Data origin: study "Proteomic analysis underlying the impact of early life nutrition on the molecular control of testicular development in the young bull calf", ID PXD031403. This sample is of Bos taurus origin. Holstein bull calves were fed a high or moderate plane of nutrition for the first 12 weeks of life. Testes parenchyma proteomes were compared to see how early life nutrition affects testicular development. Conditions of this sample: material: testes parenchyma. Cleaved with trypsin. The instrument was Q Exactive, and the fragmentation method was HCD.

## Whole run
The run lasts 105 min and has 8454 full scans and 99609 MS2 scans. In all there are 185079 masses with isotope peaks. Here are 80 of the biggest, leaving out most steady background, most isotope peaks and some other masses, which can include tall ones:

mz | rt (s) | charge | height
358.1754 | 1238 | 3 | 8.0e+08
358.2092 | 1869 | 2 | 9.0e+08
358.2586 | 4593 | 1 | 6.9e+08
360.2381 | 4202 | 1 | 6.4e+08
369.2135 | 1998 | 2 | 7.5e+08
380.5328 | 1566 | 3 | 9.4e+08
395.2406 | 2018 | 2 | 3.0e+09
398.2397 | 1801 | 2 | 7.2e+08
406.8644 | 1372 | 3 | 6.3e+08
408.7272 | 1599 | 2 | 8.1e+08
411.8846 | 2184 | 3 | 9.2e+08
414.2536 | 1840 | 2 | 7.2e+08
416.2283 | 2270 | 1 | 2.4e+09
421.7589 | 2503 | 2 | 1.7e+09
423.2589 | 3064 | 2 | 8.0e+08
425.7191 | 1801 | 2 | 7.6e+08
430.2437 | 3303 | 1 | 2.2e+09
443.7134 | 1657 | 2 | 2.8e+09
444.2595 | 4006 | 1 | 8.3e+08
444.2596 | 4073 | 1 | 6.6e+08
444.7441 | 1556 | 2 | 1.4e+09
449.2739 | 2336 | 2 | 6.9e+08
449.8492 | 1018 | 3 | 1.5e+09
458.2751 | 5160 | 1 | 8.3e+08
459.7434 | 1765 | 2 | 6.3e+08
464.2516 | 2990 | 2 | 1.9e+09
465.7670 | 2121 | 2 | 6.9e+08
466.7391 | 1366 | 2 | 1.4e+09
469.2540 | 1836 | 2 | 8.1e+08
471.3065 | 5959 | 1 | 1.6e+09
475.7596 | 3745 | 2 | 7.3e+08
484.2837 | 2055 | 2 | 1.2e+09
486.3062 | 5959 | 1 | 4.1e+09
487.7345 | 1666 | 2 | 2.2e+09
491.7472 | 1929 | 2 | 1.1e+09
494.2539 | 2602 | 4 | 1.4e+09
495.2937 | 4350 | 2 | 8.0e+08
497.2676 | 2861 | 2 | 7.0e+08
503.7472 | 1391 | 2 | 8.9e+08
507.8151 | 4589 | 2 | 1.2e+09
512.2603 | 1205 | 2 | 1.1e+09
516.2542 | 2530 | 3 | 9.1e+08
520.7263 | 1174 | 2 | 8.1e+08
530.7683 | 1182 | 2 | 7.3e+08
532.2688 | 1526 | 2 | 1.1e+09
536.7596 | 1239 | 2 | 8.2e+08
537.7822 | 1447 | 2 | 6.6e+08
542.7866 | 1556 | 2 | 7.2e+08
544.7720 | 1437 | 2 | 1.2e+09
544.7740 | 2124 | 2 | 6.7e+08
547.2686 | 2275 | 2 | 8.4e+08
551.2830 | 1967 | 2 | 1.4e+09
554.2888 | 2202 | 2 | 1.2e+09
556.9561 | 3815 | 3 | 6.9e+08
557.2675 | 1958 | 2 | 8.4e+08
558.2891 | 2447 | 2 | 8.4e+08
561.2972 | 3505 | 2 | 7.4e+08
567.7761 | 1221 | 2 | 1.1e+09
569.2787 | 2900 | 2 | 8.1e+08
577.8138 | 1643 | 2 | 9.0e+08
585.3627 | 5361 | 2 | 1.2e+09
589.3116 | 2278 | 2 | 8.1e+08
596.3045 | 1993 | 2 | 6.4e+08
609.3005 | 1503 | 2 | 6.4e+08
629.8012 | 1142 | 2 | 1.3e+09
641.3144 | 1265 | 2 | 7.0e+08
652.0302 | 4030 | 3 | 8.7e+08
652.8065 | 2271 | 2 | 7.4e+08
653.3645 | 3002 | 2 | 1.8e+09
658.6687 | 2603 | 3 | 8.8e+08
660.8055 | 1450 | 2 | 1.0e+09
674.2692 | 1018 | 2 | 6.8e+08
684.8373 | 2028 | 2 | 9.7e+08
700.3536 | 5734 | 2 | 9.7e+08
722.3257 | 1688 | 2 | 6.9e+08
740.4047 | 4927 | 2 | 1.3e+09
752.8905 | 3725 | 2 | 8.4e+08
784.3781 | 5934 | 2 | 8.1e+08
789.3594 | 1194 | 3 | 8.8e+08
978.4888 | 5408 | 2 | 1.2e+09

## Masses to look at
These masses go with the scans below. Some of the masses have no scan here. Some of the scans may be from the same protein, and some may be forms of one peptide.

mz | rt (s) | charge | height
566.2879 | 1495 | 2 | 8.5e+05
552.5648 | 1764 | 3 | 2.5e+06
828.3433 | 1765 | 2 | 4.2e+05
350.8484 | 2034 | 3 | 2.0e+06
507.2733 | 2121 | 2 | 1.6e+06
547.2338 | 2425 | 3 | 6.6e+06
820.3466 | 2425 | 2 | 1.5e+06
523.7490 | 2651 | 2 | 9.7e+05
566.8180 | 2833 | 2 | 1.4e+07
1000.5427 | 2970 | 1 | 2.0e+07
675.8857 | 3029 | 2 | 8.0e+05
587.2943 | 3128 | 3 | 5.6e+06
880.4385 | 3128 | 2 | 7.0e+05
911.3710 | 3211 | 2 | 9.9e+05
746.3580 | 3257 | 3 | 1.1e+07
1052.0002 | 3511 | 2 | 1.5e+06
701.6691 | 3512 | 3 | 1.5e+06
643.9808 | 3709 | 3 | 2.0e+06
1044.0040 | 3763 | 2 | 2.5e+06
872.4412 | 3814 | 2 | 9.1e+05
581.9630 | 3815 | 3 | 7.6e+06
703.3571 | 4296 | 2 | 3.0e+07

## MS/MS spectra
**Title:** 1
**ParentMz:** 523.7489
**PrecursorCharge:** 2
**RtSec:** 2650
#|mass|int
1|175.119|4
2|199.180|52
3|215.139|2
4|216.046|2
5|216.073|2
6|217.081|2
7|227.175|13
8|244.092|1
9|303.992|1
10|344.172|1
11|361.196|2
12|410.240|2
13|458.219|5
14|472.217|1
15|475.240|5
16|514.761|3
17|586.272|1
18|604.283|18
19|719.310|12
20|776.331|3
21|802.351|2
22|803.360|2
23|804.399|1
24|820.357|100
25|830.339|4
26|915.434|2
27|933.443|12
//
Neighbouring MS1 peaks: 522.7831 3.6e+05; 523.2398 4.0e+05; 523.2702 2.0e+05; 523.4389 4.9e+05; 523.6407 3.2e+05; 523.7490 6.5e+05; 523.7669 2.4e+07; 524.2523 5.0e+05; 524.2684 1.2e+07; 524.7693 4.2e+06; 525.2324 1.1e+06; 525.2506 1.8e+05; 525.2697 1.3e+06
Peptide matches:
- DQDEVWVR, 85%
- another sequence or form, 15%
Ions assigned: y_1 = 175.119, b_2 = 244.092
Another precursor seems to contribute: IITDENWR, 2+, precursor 523.77. Ions: b_2 = 227.175, y_2 = 361.196, y_3 = 475.240, y_4 = 604.283, y_5 = 719.310, y_6 = 820.357, y_7 = 933.443

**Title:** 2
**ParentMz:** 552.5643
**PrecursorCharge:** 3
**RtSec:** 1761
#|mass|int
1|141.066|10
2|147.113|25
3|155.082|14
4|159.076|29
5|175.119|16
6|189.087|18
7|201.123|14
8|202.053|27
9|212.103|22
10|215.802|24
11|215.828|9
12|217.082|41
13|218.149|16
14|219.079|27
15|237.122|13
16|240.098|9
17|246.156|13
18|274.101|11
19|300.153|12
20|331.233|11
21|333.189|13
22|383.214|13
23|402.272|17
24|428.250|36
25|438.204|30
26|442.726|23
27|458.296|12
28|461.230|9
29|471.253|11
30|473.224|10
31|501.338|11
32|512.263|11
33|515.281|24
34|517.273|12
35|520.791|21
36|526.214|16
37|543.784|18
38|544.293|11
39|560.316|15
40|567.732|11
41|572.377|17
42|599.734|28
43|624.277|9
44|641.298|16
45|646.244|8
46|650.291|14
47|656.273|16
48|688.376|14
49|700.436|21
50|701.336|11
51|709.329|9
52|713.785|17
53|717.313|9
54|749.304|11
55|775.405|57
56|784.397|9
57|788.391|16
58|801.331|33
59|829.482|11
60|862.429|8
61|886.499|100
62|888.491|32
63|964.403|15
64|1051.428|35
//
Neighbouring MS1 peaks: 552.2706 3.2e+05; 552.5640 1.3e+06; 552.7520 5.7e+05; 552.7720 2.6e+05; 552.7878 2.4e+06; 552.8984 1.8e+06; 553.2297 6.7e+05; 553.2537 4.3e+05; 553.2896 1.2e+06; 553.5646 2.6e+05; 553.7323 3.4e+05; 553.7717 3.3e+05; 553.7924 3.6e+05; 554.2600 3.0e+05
Peptide matches:
- ASADLM[Oxidation]SYC[Carbamidomethyl]EEHAR, 99%
Ions assigned: b_2-H2O = 141.066, b_2 = 159.076, y_1 = 175.119, b_3-H2O = 212.103, y_2 = 246.156, internal SAD = 274.101, internal ADL = 300.153, y_3 = 383.214, y_4 = 512.263, y_8^2 = 526.214, y_9-CH4SO^2 = 567.732, y_9^2 = 599.734, y_5-NH3 = 624.277, y_5 = 641.298, y_10^2 = 656.273, y_11^2 = 713.785, y_12-CH4SO^2 = 717.313, y_12^2 = 749.304, y_6 = 801.331, y_7 = 964.403, y_8 = 1051.428

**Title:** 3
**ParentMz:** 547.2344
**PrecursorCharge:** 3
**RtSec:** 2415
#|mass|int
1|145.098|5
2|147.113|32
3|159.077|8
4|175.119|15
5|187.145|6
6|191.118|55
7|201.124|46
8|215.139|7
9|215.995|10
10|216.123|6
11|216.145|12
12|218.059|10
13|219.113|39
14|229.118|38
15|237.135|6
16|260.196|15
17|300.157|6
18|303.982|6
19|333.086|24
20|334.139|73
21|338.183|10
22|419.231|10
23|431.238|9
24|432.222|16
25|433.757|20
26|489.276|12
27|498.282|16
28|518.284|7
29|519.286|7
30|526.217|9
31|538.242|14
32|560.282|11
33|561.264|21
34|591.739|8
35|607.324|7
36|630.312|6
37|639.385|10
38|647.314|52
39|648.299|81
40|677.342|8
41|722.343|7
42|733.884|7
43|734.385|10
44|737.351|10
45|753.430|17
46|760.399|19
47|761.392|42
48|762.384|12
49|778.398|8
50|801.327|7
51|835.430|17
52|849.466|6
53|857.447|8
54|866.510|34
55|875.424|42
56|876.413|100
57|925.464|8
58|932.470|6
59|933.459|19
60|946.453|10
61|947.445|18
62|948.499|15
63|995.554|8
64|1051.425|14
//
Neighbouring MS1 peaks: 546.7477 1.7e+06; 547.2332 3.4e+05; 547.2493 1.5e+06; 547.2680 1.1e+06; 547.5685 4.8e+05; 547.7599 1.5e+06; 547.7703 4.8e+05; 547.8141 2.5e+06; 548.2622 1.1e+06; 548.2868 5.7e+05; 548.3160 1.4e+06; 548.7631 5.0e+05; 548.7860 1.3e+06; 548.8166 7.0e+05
Against scan 2, the neutral mass is about 15.99 Da lighter. The peaks in common include scan 2's b_2, y_1, y_6, y_8 and y_8^2. Moved by the same mass, divided by the ion's charge: that scan's y_9^2 to 591.739.
Peptide matches:
- ASADLMSYC[Carbamidomethyl]EEHAR, 90%
Ions assigned: b_2 = 159.077, y_1 = 175.119, y_8^2 = 526.217, y_9^2 = 591.739, y_6 = 801.327, y_8 = 1051.425
Another precursor seems to contribute: FADLSEAANR, 2+, precursor 547.27. Ions: b_2 = 219.113, b_3 = 334.139, y_4 = 431.238, y_5 = 560.282, y_6 = 647.314, y_7 = 760.399, y_8 = 875.424

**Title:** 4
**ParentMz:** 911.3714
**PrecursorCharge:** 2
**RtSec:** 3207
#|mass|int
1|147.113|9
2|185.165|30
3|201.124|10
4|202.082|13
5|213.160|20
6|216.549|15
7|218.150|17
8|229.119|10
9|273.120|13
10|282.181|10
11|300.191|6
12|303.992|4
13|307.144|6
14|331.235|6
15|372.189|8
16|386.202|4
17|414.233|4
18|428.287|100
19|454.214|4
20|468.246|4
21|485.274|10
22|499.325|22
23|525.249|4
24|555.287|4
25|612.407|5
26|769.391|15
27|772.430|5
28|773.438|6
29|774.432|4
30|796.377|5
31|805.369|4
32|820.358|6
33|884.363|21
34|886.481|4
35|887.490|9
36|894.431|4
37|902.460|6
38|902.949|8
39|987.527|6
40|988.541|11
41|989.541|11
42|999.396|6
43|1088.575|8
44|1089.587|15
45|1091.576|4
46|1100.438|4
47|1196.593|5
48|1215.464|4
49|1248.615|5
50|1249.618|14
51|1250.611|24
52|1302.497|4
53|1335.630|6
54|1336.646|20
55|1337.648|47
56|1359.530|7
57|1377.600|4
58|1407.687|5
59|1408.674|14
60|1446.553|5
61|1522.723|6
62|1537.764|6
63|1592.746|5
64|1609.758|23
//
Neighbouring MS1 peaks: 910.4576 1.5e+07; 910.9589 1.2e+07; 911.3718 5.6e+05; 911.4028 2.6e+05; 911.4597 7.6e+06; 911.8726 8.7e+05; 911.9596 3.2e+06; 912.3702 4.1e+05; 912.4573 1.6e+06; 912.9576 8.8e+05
Peptide matches:
- EVFSGSDTDPDM[Oxidation]AFC[Carbamidomethyl]K, 90%
Ions assigned: y_1 = 147.113, a_2 = 201.124, b_2 = 229.119, y_2 = 307.144, y_3 = 454.214, y_4 = 525.249, y_7 = 884.363, y_8 = 999.396, y_9 = 1100.438, y_10 = 1215.464, y_11 = 1302.497, y_12 = 1359.530, y_13 = 1446.553

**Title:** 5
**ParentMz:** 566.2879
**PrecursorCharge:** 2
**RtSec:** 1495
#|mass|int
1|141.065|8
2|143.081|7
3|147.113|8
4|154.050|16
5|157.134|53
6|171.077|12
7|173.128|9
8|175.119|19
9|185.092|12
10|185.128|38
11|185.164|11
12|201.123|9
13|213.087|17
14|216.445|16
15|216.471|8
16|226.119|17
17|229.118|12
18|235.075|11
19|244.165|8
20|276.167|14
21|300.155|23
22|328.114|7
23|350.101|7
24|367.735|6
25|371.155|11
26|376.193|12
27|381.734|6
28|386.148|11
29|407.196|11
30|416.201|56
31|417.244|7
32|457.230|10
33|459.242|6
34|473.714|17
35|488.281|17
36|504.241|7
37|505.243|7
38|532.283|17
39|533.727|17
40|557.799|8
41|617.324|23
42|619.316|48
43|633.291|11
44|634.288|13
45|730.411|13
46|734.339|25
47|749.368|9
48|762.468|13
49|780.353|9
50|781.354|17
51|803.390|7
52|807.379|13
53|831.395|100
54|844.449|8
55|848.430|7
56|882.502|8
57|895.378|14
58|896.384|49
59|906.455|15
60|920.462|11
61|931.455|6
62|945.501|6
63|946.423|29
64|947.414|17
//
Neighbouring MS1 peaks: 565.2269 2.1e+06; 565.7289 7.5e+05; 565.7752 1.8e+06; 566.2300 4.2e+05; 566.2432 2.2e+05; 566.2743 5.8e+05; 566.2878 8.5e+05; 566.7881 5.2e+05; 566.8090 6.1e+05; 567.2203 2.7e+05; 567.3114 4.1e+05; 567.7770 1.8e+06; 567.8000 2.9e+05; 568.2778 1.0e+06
Peptide matches:
- SIQQDVQGTR, 50%
- PQVTSEVDTR, 15%
- another sequence or form, 35%
The evidence is split between these peptides.
Ions assigned, taking the likeliest candidate: a_2 = 173.128, y_1 = 175.119, b_2 = 201.123, y_2 = 276.167, y_8-H2O^2 = 457.230, y_7 = 803.390, y_8 = 931.455
Another precursor seems to contribute: ALDPDSGVNSR, 2+, precursor 565.78. Ions: b_2 = 185.128, b_3 = 300.155, y_3 = 376.193, y_5 = 532.283, y_6 = 619.316, y_7 = 734.339, y_8 = 831.395, y_9 = 946.423

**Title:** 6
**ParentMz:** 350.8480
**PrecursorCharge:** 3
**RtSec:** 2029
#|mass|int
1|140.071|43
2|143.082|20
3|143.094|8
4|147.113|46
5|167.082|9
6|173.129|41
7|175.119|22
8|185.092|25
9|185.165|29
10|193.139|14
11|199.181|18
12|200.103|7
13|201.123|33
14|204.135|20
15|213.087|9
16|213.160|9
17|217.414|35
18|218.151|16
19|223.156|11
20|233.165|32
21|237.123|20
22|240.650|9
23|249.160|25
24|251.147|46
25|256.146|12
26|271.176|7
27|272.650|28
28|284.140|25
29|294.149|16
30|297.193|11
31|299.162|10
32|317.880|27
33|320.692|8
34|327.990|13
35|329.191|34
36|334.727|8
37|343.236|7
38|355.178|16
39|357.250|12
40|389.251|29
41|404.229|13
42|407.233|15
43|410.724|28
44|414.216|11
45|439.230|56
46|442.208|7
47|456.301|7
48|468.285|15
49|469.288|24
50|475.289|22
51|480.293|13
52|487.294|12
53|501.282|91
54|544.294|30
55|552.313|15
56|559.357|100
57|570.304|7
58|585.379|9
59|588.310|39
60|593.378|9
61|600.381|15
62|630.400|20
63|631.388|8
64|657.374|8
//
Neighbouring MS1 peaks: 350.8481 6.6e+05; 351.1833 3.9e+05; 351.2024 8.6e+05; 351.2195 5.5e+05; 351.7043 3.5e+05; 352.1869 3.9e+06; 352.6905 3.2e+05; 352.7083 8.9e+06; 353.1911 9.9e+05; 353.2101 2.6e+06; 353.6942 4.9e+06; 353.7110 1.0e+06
Peptide matches:
- ETYLHIM[Oxidation]K, 99%
Ions assigned: y_1 = 147.113, b_2-H2O = 213.087, y_4-CH4SO^2 = 240.650, y_4^2 = 272.650, y_2 = 294.149, y_5-CH4SO^2 = 297.193, y_5^2 = 329.191, y_3-CH4SO = 343.236, y_3 = 407.233, y_6^2 = 410.724, y_4-CH4SO = 480.293, y_4 = 544.294, y_5-CH4SO = 593.378, y_5 = 657.374

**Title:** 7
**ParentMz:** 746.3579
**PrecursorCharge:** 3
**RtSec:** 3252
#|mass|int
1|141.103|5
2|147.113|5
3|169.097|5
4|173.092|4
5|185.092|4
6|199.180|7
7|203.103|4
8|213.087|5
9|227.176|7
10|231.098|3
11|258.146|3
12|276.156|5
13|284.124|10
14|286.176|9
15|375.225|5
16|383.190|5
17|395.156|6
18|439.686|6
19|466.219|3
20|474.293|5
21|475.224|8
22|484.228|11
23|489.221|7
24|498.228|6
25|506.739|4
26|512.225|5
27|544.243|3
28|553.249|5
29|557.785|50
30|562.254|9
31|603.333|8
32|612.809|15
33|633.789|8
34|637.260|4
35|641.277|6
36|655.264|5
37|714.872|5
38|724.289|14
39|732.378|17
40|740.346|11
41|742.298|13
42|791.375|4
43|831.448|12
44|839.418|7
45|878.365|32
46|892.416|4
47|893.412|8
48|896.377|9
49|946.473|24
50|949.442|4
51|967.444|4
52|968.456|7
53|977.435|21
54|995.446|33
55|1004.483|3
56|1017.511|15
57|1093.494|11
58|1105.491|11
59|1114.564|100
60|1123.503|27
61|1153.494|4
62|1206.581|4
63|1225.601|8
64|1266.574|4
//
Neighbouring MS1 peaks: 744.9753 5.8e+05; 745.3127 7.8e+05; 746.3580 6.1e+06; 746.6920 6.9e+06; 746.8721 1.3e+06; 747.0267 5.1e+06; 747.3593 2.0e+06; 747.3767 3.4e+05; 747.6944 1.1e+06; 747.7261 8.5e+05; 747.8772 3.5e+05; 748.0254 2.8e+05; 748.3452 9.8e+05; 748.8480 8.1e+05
Peptide matches:
- ETGTEHSPGVQPADVEEVVEK, 99%
Ions assigned: internal PA-CO = 141.103, y_1 = 147.113, internal PA = 169.097, internal SP = 185.092, a_2 = 203.103, b_2-H2O = 213.087, b_2 = 231.098, y_2-H2O = 258.146, y_2 = 276.156, internal PAD = 284.124, y_3 = 375.225, internal PADV = 383.190, b_9-H2O^2 = 439.686, y_4 = 474.293, b_10-H2O^2 = 489.221, b_10^2 = 498.228, b_11-H2O^2 = 553.249, y_10^2 = 557.785, b_11^2 = 562.254, y_5 = 603.333, y_11-H2O^2 = 612.809, b_6-H2O = 637.260, internal PADVEE = 641.277, b_6 = 655.264, b_7-H2O = 724.289, y_6 = 732.378, b_7 = 742.298, y_7 = 831.448, b_9-H2O = 878.365, b_9 = 896.377, y_8 = 946.473, a_10 = 967.444, b_10-H2O = 977.435, b_10 = 995.446, y_9 = 1017.511, b_11-H2O = 1105.491, y_10 = 1114.564, b_11 = 1123.503, y_11-NH3 = 1225.601
Another precursor seems to contribute: TALINSTGEEVAMR, 2+, precursor 746.38. Ions: b_2 = 173.092, b_3 = 286.176, y_7 = 791.375, y_8 = 892.416, y_10 = 1093.494, y_11 = 1206.581

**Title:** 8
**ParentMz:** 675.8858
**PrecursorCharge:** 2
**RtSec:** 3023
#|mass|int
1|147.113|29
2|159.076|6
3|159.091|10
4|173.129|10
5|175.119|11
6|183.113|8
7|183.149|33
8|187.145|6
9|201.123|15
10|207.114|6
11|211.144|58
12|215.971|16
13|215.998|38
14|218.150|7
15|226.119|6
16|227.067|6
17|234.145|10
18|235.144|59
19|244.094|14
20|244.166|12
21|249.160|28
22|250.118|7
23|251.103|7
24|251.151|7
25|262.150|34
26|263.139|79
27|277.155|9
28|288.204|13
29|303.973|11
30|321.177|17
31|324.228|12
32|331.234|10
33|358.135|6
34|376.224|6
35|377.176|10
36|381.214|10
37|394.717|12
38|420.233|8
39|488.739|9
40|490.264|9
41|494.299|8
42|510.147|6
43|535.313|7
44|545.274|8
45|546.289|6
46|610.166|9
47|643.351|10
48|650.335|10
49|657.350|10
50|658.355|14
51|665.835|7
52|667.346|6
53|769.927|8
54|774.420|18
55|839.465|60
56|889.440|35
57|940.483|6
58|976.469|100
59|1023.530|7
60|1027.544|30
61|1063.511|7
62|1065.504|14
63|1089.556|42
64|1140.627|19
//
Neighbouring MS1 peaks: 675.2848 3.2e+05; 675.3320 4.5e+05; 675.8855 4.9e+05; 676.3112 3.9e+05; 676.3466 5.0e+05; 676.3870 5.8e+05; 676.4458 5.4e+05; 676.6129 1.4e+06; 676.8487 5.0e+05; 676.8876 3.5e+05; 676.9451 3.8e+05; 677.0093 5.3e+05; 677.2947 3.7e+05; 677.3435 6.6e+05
Peptide matches:
- PLISTPPVSSQPK, 99%
Ions assigned: y_1 = 147.113, a_2 = 183.149, b_2 = 211.144, y_2 = 244.166, b_3 = 324.228, internal PPVS = 381.214, y_8^2 = 420.233, b_5-H2O = 494.299, y_5 = 546.289, y_8 = 839.465, y_10 = 1027.544, y_11 = 1140.627

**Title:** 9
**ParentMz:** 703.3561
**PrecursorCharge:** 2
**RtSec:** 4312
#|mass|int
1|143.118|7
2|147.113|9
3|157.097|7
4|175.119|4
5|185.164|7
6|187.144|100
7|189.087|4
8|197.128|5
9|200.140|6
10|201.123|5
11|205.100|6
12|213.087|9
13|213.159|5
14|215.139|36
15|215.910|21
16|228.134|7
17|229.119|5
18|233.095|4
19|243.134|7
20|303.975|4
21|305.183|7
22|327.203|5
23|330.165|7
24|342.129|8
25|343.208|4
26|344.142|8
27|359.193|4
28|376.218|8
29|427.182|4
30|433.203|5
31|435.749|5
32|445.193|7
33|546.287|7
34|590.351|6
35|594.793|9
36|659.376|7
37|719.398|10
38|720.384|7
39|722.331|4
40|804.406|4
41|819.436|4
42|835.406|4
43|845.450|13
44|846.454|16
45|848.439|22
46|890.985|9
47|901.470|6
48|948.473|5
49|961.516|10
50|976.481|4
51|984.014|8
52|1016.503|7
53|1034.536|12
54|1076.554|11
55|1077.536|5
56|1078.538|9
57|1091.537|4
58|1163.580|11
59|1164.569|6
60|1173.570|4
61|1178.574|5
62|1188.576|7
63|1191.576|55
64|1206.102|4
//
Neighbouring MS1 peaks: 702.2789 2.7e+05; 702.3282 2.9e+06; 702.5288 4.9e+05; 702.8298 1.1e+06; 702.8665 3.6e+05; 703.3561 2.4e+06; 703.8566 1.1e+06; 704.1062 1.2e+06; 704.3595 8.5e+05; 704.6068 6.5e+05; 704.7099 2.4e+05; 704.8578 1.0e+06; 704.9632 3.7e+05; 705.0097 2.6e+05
Peptide matches:
- EIFDNQLLEER, 90%
Ions assigned: y_1 = 175.119, a_2 = 215.139, b_2 = 243.134, y_3 = 433.203, y_4 = 546.287, y_5 = 659.376, y_7 = 901.470, y_8 = 1016.503, y_9 = 1163.580

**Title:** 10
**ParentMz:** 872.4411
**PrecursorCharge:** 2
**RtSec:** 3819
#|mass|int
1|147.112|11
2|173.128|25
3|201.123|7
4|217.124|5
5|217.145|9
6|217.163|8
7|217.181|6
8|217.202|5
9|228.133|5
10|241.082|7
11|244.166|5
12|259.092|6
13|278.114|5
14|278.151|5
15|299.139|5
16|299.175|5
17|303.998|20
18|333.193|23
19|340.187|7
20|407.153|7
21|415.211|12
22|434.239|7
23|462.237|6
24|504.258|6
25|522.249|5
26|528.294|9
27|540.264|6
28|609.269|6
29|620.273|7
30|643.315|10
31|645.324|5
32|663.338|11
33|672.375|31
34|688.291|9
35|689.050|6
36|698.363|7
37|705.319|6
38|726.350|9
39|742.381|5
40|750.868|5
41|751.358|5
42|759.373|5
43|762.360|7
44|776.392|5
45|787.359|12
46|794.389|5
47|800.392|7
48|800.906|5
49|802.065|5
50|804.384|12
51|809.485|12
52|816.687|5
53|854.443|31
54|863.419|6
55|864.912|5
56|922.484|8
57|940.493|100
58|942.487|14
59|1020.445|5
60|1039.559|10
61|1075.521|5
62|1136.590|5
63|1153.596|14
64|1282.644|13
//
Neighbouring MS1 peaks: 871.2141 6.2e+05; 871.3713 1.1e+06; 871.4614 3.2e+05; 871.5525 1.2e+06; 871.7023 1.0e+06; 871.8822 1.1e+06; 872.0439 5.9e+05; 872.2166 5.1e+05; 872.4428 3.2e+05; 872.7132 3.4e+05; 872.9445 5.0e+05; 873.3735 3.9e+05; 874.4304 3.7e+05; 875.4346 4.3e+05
Peptide matches:
- LAGGYENVPTVDIHMK, 99%
Ions assigned: y_1 = 147.112, internal TV-CO = 173.128, internal TV = 201.123, internal GGY = 278.114, y_2 = 278.151, b_4 = 299.175, internal YEN = 407.153, y_3 = 415.211, a_5 = 434.239, b_5 = 462.237, y_4 = 528.294, y_5 = 643.315, b_7-NH3 = 688.291, b_7 = 705.319, y_6 = 742.381, a_8 = 776.392, b_8-NH3 = 787.359, b_8 = 804.384, precursor-H2O^2 = 863.419, y_8-H2O = 922.484, y_8 = 940.493, y_9 = 1039.559, y_10-NH3 = 1136.590, y_10 = 1153.596, y_11 = 1282.644

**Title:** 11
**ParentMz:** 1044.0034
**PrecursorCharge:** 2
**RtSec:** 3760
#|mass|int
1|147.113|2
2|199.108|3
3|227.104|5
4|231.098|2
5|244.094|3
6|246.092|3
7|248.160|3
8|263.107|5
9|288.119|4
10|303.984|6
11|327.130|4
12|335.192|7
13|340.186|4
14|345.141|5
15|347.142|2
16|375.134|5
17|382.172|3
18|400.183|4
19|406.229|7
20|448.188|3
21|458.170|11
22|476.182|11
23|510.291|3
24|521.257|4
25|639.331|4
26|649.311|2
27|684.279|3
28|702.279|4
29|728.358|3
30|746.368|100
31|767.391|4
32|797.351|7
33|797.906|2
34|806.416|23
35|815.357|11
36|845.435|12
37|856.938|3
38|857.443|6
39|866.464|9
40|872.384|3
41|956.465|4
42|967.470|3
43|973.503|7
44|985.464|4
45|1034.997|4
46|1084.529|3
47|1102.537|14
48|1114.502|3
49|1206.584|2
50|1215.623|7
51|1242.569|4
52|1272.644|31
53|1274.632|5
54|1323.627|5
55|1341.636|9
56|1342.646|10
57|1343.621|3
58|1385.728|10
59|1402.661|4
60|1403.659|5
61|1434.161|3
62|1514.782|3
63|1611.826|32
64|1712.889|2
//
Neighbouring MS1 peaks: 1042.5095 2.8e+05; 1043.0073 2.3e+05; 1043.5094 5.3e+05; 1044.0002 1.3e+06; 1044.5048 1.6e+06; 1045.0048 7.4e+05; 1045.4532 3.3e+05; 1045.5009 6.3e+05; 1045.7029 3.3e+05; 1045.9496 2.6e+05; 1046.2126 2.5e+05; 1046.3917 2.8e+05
Peptide matches:
- MGGETPELGLEQVPQDASTK, 99%
Ions assigned: y_1 = 147.113, internal TP = 199.108, internal PE = 227.104, internal ET = 231.098, internal QD = 244.094, b_3 = 246.092, y_2 = 248.160, internal GET = 288.119, y_3 = 335.192, internal PEL = 340.186, internal GGET = 345.141, a_4 = 347.142, b_4 = 375.134, y_4 = 406.229, a_5 = 448.188, b_5-H2O = 458.170, b_5 = 476.182, internal PELGL = 510.291, y_5 = 521.257, internal PELGLE = 639.331, y_6 = 649.311, b_7 = 702.279, y_7-H2O = 728.358, y_7 = 746.368, b_8-H2O = 797.351, y_15-NH3^2 = 797.906, y_15^2 = 806.416, b_8 = 815.357, y_8 = 845.435, y_16^2 = 856.938, y_16^2 isotope = 857.443, b_9 = 872.384, y_9-NH3 = 956.465, y_9 = 973.503, b_10 = 985.464, precursor-H2O^2 = 1034.997, y_10-H2O = 1084.529, y_10 = 1102.537, b_11 = 1114.502, y_11 = 1215.623, b_12 = 1242.569, y_12 = 1272.644, b_13-H2O = 1323.627, b_13 = 1341.636, b_13 isotope = 1342.646, y_13 = 1385.728, y_14 = 1514.782, y_15 = 1611.826

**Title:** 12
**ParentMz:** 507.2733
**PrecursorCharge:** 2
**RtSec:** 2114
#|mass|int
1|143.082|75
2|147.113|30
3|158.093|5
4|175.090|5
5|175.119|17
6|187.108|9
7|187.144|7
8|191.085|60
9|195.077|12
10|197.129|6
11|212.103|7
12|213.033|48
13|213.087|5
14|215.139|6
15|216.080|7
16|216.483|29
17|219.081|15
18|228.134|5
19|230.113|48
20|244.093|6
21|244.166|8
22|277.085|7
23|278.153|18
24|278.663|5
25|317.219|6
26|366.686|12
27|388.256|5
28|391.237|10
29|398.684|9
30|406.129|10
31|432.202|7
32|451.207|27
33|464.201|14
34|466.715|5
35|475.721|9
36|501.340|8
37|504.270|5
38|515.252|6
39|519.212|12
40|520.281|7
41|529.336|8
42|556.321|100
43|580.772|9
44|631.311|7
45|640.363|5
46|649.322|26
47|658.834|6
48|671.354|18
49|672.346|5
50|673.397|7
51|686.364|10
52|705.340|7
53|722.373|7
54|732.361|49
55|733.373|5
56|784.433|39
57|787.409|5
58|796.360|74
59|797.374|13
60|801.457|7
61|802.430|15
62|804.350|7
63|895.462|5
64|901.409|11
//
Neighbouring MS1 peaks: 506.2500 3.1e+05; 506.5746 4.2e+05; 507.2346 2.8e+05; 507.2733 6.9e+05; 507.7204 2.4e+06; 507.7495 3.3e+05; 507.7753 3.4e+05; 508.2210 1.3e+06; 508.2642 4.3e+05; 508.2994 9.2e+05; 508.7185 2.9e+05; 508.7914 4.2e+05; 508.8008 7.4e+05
Peptide matches:
- TQLDPNLGR, 99%
Ions assigned: y_1-NH3 = 158.093, y_1 = 175.119, b_2-H2O = 212.103, b_2-NH3 = 213.087, b_2 = 230.113, y_5^2 = 278.663, y_5 = 556.321, y_6 = 671.354, y_7 = 784.433, y_8-NH3 = 895.462

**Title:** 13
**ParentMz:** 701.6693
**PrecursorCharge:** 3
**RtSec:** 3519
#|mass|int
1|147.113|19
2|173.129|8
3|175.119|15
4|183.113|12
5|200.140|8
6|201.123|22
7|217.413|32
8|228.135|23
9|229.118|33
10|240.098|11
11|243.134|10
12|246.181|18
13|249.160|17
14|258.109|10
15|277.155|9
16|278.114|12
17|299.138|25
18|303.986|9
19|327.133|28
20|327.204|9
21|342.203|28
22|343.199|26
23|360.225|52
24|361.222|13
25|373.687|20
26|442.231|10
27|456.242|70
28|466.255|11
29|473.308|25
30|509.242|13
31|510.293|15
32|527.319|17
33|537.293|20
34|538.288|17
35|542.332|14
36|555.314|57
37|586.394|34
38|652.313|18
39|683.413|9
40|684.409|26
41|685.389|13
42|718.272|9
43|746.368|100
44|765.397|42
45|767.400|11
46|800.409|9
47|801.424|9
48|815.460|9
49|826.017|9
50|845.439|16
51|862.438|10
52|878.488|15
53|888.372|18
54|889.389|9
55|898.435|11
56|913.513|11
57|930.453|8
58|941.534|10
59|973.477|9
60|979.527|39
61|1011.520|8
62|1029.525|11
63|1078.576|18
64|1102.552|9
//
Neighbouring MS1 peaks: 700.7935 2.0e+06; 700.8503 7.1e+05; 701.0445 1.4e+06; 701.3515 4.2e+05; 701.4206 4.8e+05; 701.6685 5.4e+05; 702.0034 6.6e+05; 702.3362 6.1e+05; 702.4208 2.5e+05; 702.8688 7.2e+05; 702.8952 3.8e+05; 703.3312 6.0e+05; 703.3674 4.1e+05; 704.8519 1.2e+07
Relative to scan 11, the neutral mass is about 15.99 Da heavier. Shared peaks include scan 11's y_1, y_7 and y_8. Moved by the same mass: that scan's b_7 to 718.272, b_9 to 888.372.
Peptide matches:
- M[Oxidation]GGETPELGLEQVPQDASTK, 90%
Ions assigned: y_1 = 147.113, b_4-CH4SO = 327.133, y_7^2 = 373.687, b_7 = 718.272, y_7 = 746.368, y_8 = 845.439, b_9 = 888.372

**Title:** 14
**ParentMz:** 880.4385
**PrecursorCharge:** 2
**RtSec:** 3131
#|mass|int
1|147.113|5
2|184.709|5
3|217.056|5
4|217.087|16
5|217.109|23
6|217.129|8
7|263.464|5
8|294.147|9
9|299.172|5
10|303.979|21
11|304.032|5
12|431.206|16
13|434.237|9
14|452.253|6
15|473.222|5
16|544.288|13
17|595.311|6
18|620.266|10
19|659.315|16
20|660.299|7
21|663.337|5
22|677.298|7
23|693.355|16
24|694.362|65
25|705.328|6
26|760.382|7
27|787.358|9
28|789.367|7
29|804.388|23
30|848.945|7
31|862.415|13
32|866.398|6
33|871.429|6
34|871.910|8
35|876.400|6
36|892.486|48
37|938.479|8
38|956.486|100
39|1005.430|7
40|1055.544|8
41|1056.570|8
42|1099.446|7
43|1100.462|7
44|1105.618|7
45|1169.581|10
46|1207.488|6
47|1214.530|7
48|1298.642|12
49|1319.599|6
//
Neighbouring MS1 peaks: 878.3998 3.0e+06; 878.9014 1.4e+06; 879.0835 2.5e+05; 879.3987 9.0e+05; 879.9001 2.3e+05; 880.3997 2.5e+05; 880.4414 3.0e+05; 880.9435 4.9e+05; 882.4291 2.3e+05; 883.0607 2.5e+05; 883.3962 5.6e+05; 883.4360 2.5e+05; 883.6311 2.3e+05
Against scan 10, this peptide measures about 15.99 Da heavier. The peaks in common include that scan's b_4, b_7, b_8 and y_1. Shifted by that mass: that scan's y_2 to 294.147, y_3 to 431.206, y_4 to 544.288, y_5 to 659.315, y_8 to 956.486.
Peptide matches:
- LAGGYENVPTVDIHM[Oxidation]K, 99%
Ions assigned: y_1 = 147.113, y_2 = 294.147, b_4 = 299.172, y_3 = 431.206, y_4 = 544.288, y_5 = 659.315, b_7 = 705.328, b_8-NH3 = 787.358, b_8 = 804.388, precursor-H2O^2 = 871.429, precursor-NH3^2 = 871.910, y_8-CH4SO = 892.486, y_8-H2O = 938.479, y_8 = 956.486, y_9 = 1055.544, y_10 = 1169.581, y_11 = 1298.642

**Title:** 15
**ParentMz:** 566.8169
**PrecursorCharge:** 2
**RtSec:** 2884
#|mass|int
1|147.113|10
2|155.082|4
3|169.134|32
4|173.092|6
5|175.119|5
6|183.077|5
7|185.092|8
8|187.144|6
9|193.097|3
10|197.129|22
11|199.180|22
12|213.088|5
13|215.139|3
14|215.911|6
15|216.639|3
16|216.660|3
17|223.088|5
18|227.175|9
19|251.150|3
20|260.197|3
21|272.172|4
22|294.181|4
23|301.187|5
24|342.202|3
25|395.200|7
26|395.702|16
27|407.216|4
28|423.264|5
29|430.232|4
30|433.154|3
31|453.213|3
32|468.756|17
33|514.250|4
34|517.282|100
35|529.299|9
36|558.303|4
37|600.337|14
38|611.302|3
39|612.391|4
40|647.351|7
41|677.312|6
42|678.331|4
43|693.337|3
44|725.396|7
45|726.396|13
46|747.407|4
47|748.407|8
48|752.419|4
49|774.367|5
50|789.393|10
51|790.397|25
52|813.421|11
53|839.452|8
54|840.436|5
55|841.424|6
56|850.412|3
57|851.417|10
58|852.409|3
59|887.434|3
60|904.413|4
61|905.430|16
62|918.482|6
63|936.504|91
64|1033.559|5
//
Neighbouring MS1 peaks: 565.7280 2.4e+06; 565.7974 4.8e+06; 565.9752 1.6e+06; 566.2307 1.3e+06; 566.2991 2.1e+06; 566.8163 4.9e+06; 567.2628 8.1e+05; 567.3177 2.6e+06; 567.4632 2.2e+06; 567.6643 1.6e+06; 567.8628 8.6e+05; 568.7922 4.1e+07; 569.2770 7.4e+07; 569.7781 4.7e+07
Peptide matches:
- VPPSTVEYLK, 99%
Ions assigned: y_1 = 147.113, a_2 = 169.134, internal PS = 185.092, b_2 = 197.129, y_2 = 260.197, b_3 = 294.181, y_3 = 423.264, y_8^2 = 468.756, internal PSTVE = 514.250, y_9^2 = 517.282, precursor-NH3^2 = 558.303, internal PPSTVE = 611.302, internal PSTVEY = 677.312, y_6 = 752.419, y_7 = 839.452, y_8 = 936.504, y_9 = 1033.559

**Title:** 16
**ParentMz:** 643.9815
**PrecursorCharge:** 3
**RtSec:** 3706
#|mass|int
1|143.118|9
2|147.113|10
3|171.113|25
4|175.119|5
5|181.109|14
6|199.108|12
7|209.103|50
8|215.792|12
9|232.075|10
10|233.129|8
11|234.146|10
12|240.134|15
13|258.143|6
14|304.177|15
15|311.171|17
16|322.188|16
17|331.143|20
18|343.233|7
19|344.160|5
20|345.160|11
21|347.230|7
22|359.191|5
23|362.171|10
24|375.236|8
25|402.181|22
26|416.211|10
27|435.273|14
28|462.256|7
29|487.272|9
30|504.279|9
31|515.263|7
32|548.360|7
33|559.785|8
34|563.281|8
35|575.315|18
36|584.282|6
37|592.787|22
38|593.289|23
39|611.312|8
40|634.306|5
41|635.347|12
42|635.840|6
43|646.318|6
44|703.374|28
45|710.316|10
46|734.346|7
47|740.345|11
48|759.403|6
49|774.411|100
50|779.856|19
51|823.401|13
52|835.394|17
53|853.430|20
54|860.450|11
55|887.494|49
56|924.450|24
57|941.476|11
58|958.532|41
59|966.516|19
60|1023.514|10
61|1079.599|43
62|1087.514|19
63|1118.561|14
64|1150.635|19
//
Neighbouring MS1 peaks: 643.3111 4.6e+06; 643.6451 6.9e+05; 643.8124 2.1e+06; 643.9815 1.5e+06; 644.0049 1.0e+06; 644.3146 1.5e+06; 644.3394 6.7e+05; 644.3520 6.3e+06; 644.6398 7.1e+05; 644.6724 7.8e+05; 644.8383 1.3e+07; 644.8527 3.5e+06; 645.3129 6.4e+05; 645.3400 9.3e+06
Peptide matches:
- LSGLPAGEEDLEYGVDHK at M+1, 35%
- another sequence or form, 65%
Ions assigned: y_1 = 147.113, b_3-H2O = 240.134, b_3 = 258.143, y_14^2 = 779.856

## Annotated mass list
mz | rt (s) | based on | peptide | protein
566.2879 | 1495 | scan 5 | SIQQDVQGTR (uncertain) | PWWP3A, if the peptide is right
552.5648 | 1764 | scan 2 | ASADLM[Oxidation]SYC[Carbamidomethyl]EEHAR | GNG12
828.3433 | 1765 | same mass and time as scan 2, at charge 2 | ASADLM[Oxidation]SYC[Carbamidomethyl]EEHAR | GNG12
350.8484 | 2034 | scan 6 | ETYLHIM[Oxidation]K | ADIP
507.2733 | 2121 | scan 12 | TQLDPNLGR | CA4
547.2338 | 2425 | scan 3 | ASADLMSYC[Carbamidomethyl]EEHAR | GNG12
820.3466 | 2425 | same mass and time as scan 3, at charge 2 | ASADLMSYC[Carbamidomethyl]EEHAR | GNG12
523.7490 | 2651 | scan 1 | DQDEVWVR | ADIP
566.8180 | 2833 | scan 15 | VPPSTVEYLK | AAMDC
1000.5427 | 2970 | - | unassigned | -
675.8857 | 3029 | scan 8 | PLISTPPVSSQPK | WAC
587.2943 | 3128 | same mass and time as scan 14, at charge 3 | LAGGYENVPTVDIHM[Oxidation]K | PLOD3
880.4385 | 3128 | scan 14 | LAGGYENVPTVDIHM[Oxidation]K | PLOD3
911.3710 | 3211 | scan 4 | EVFSGSDTDPDM[Oxidation]AFC[Carbamidomethyl]K | PLOD3
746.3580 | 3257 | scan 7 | ETGTEHSPGVQPADVEEVVEK | AAMDC
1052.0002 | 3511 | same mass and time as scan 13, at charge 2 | M[Oxidation]GGETPELGLEQVPQDASTK | BAX
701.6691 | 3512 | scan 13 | M[Oxidation]GGETPELGLEQVPQDASTK | BAX
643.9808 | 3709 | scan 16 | LSGLPAGEEDLEYGVDHK at M+1 (only a guess) | PWWP3A, if the peptide is right
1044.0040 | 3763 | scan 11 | MGGETPELGLEQVPQDASTK | BAX
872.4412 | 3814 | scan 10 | LAGGYENVPTVDIHMK | PLOD3
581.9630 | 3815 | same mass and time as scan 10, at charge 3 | LAGGYENVPTVDIHMK | PLOD3
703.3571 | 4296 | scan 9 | EIFDNQLLEER | PWWP3A

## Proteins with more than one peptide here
- Scans 1 and 6: 2 peptides of Adiponectin P (ADIP, A0A3B0J298). These scans cover residues 229-236 and 265-272 of its 304 residues.
- Scans 4, 10 and 14: 2 peptides of procollagen-lysine 5-dioxygenase (PLOD3, F1MET0). These scans cover residues 493-508 and 613-628 of its 751 residues.
- Scans 7 and 15: 2 peptides of Mth938 domain-containing protein (AAMDC, Q32PA8). These scans cover residues 40-60 and 77-86 of its 122 residues.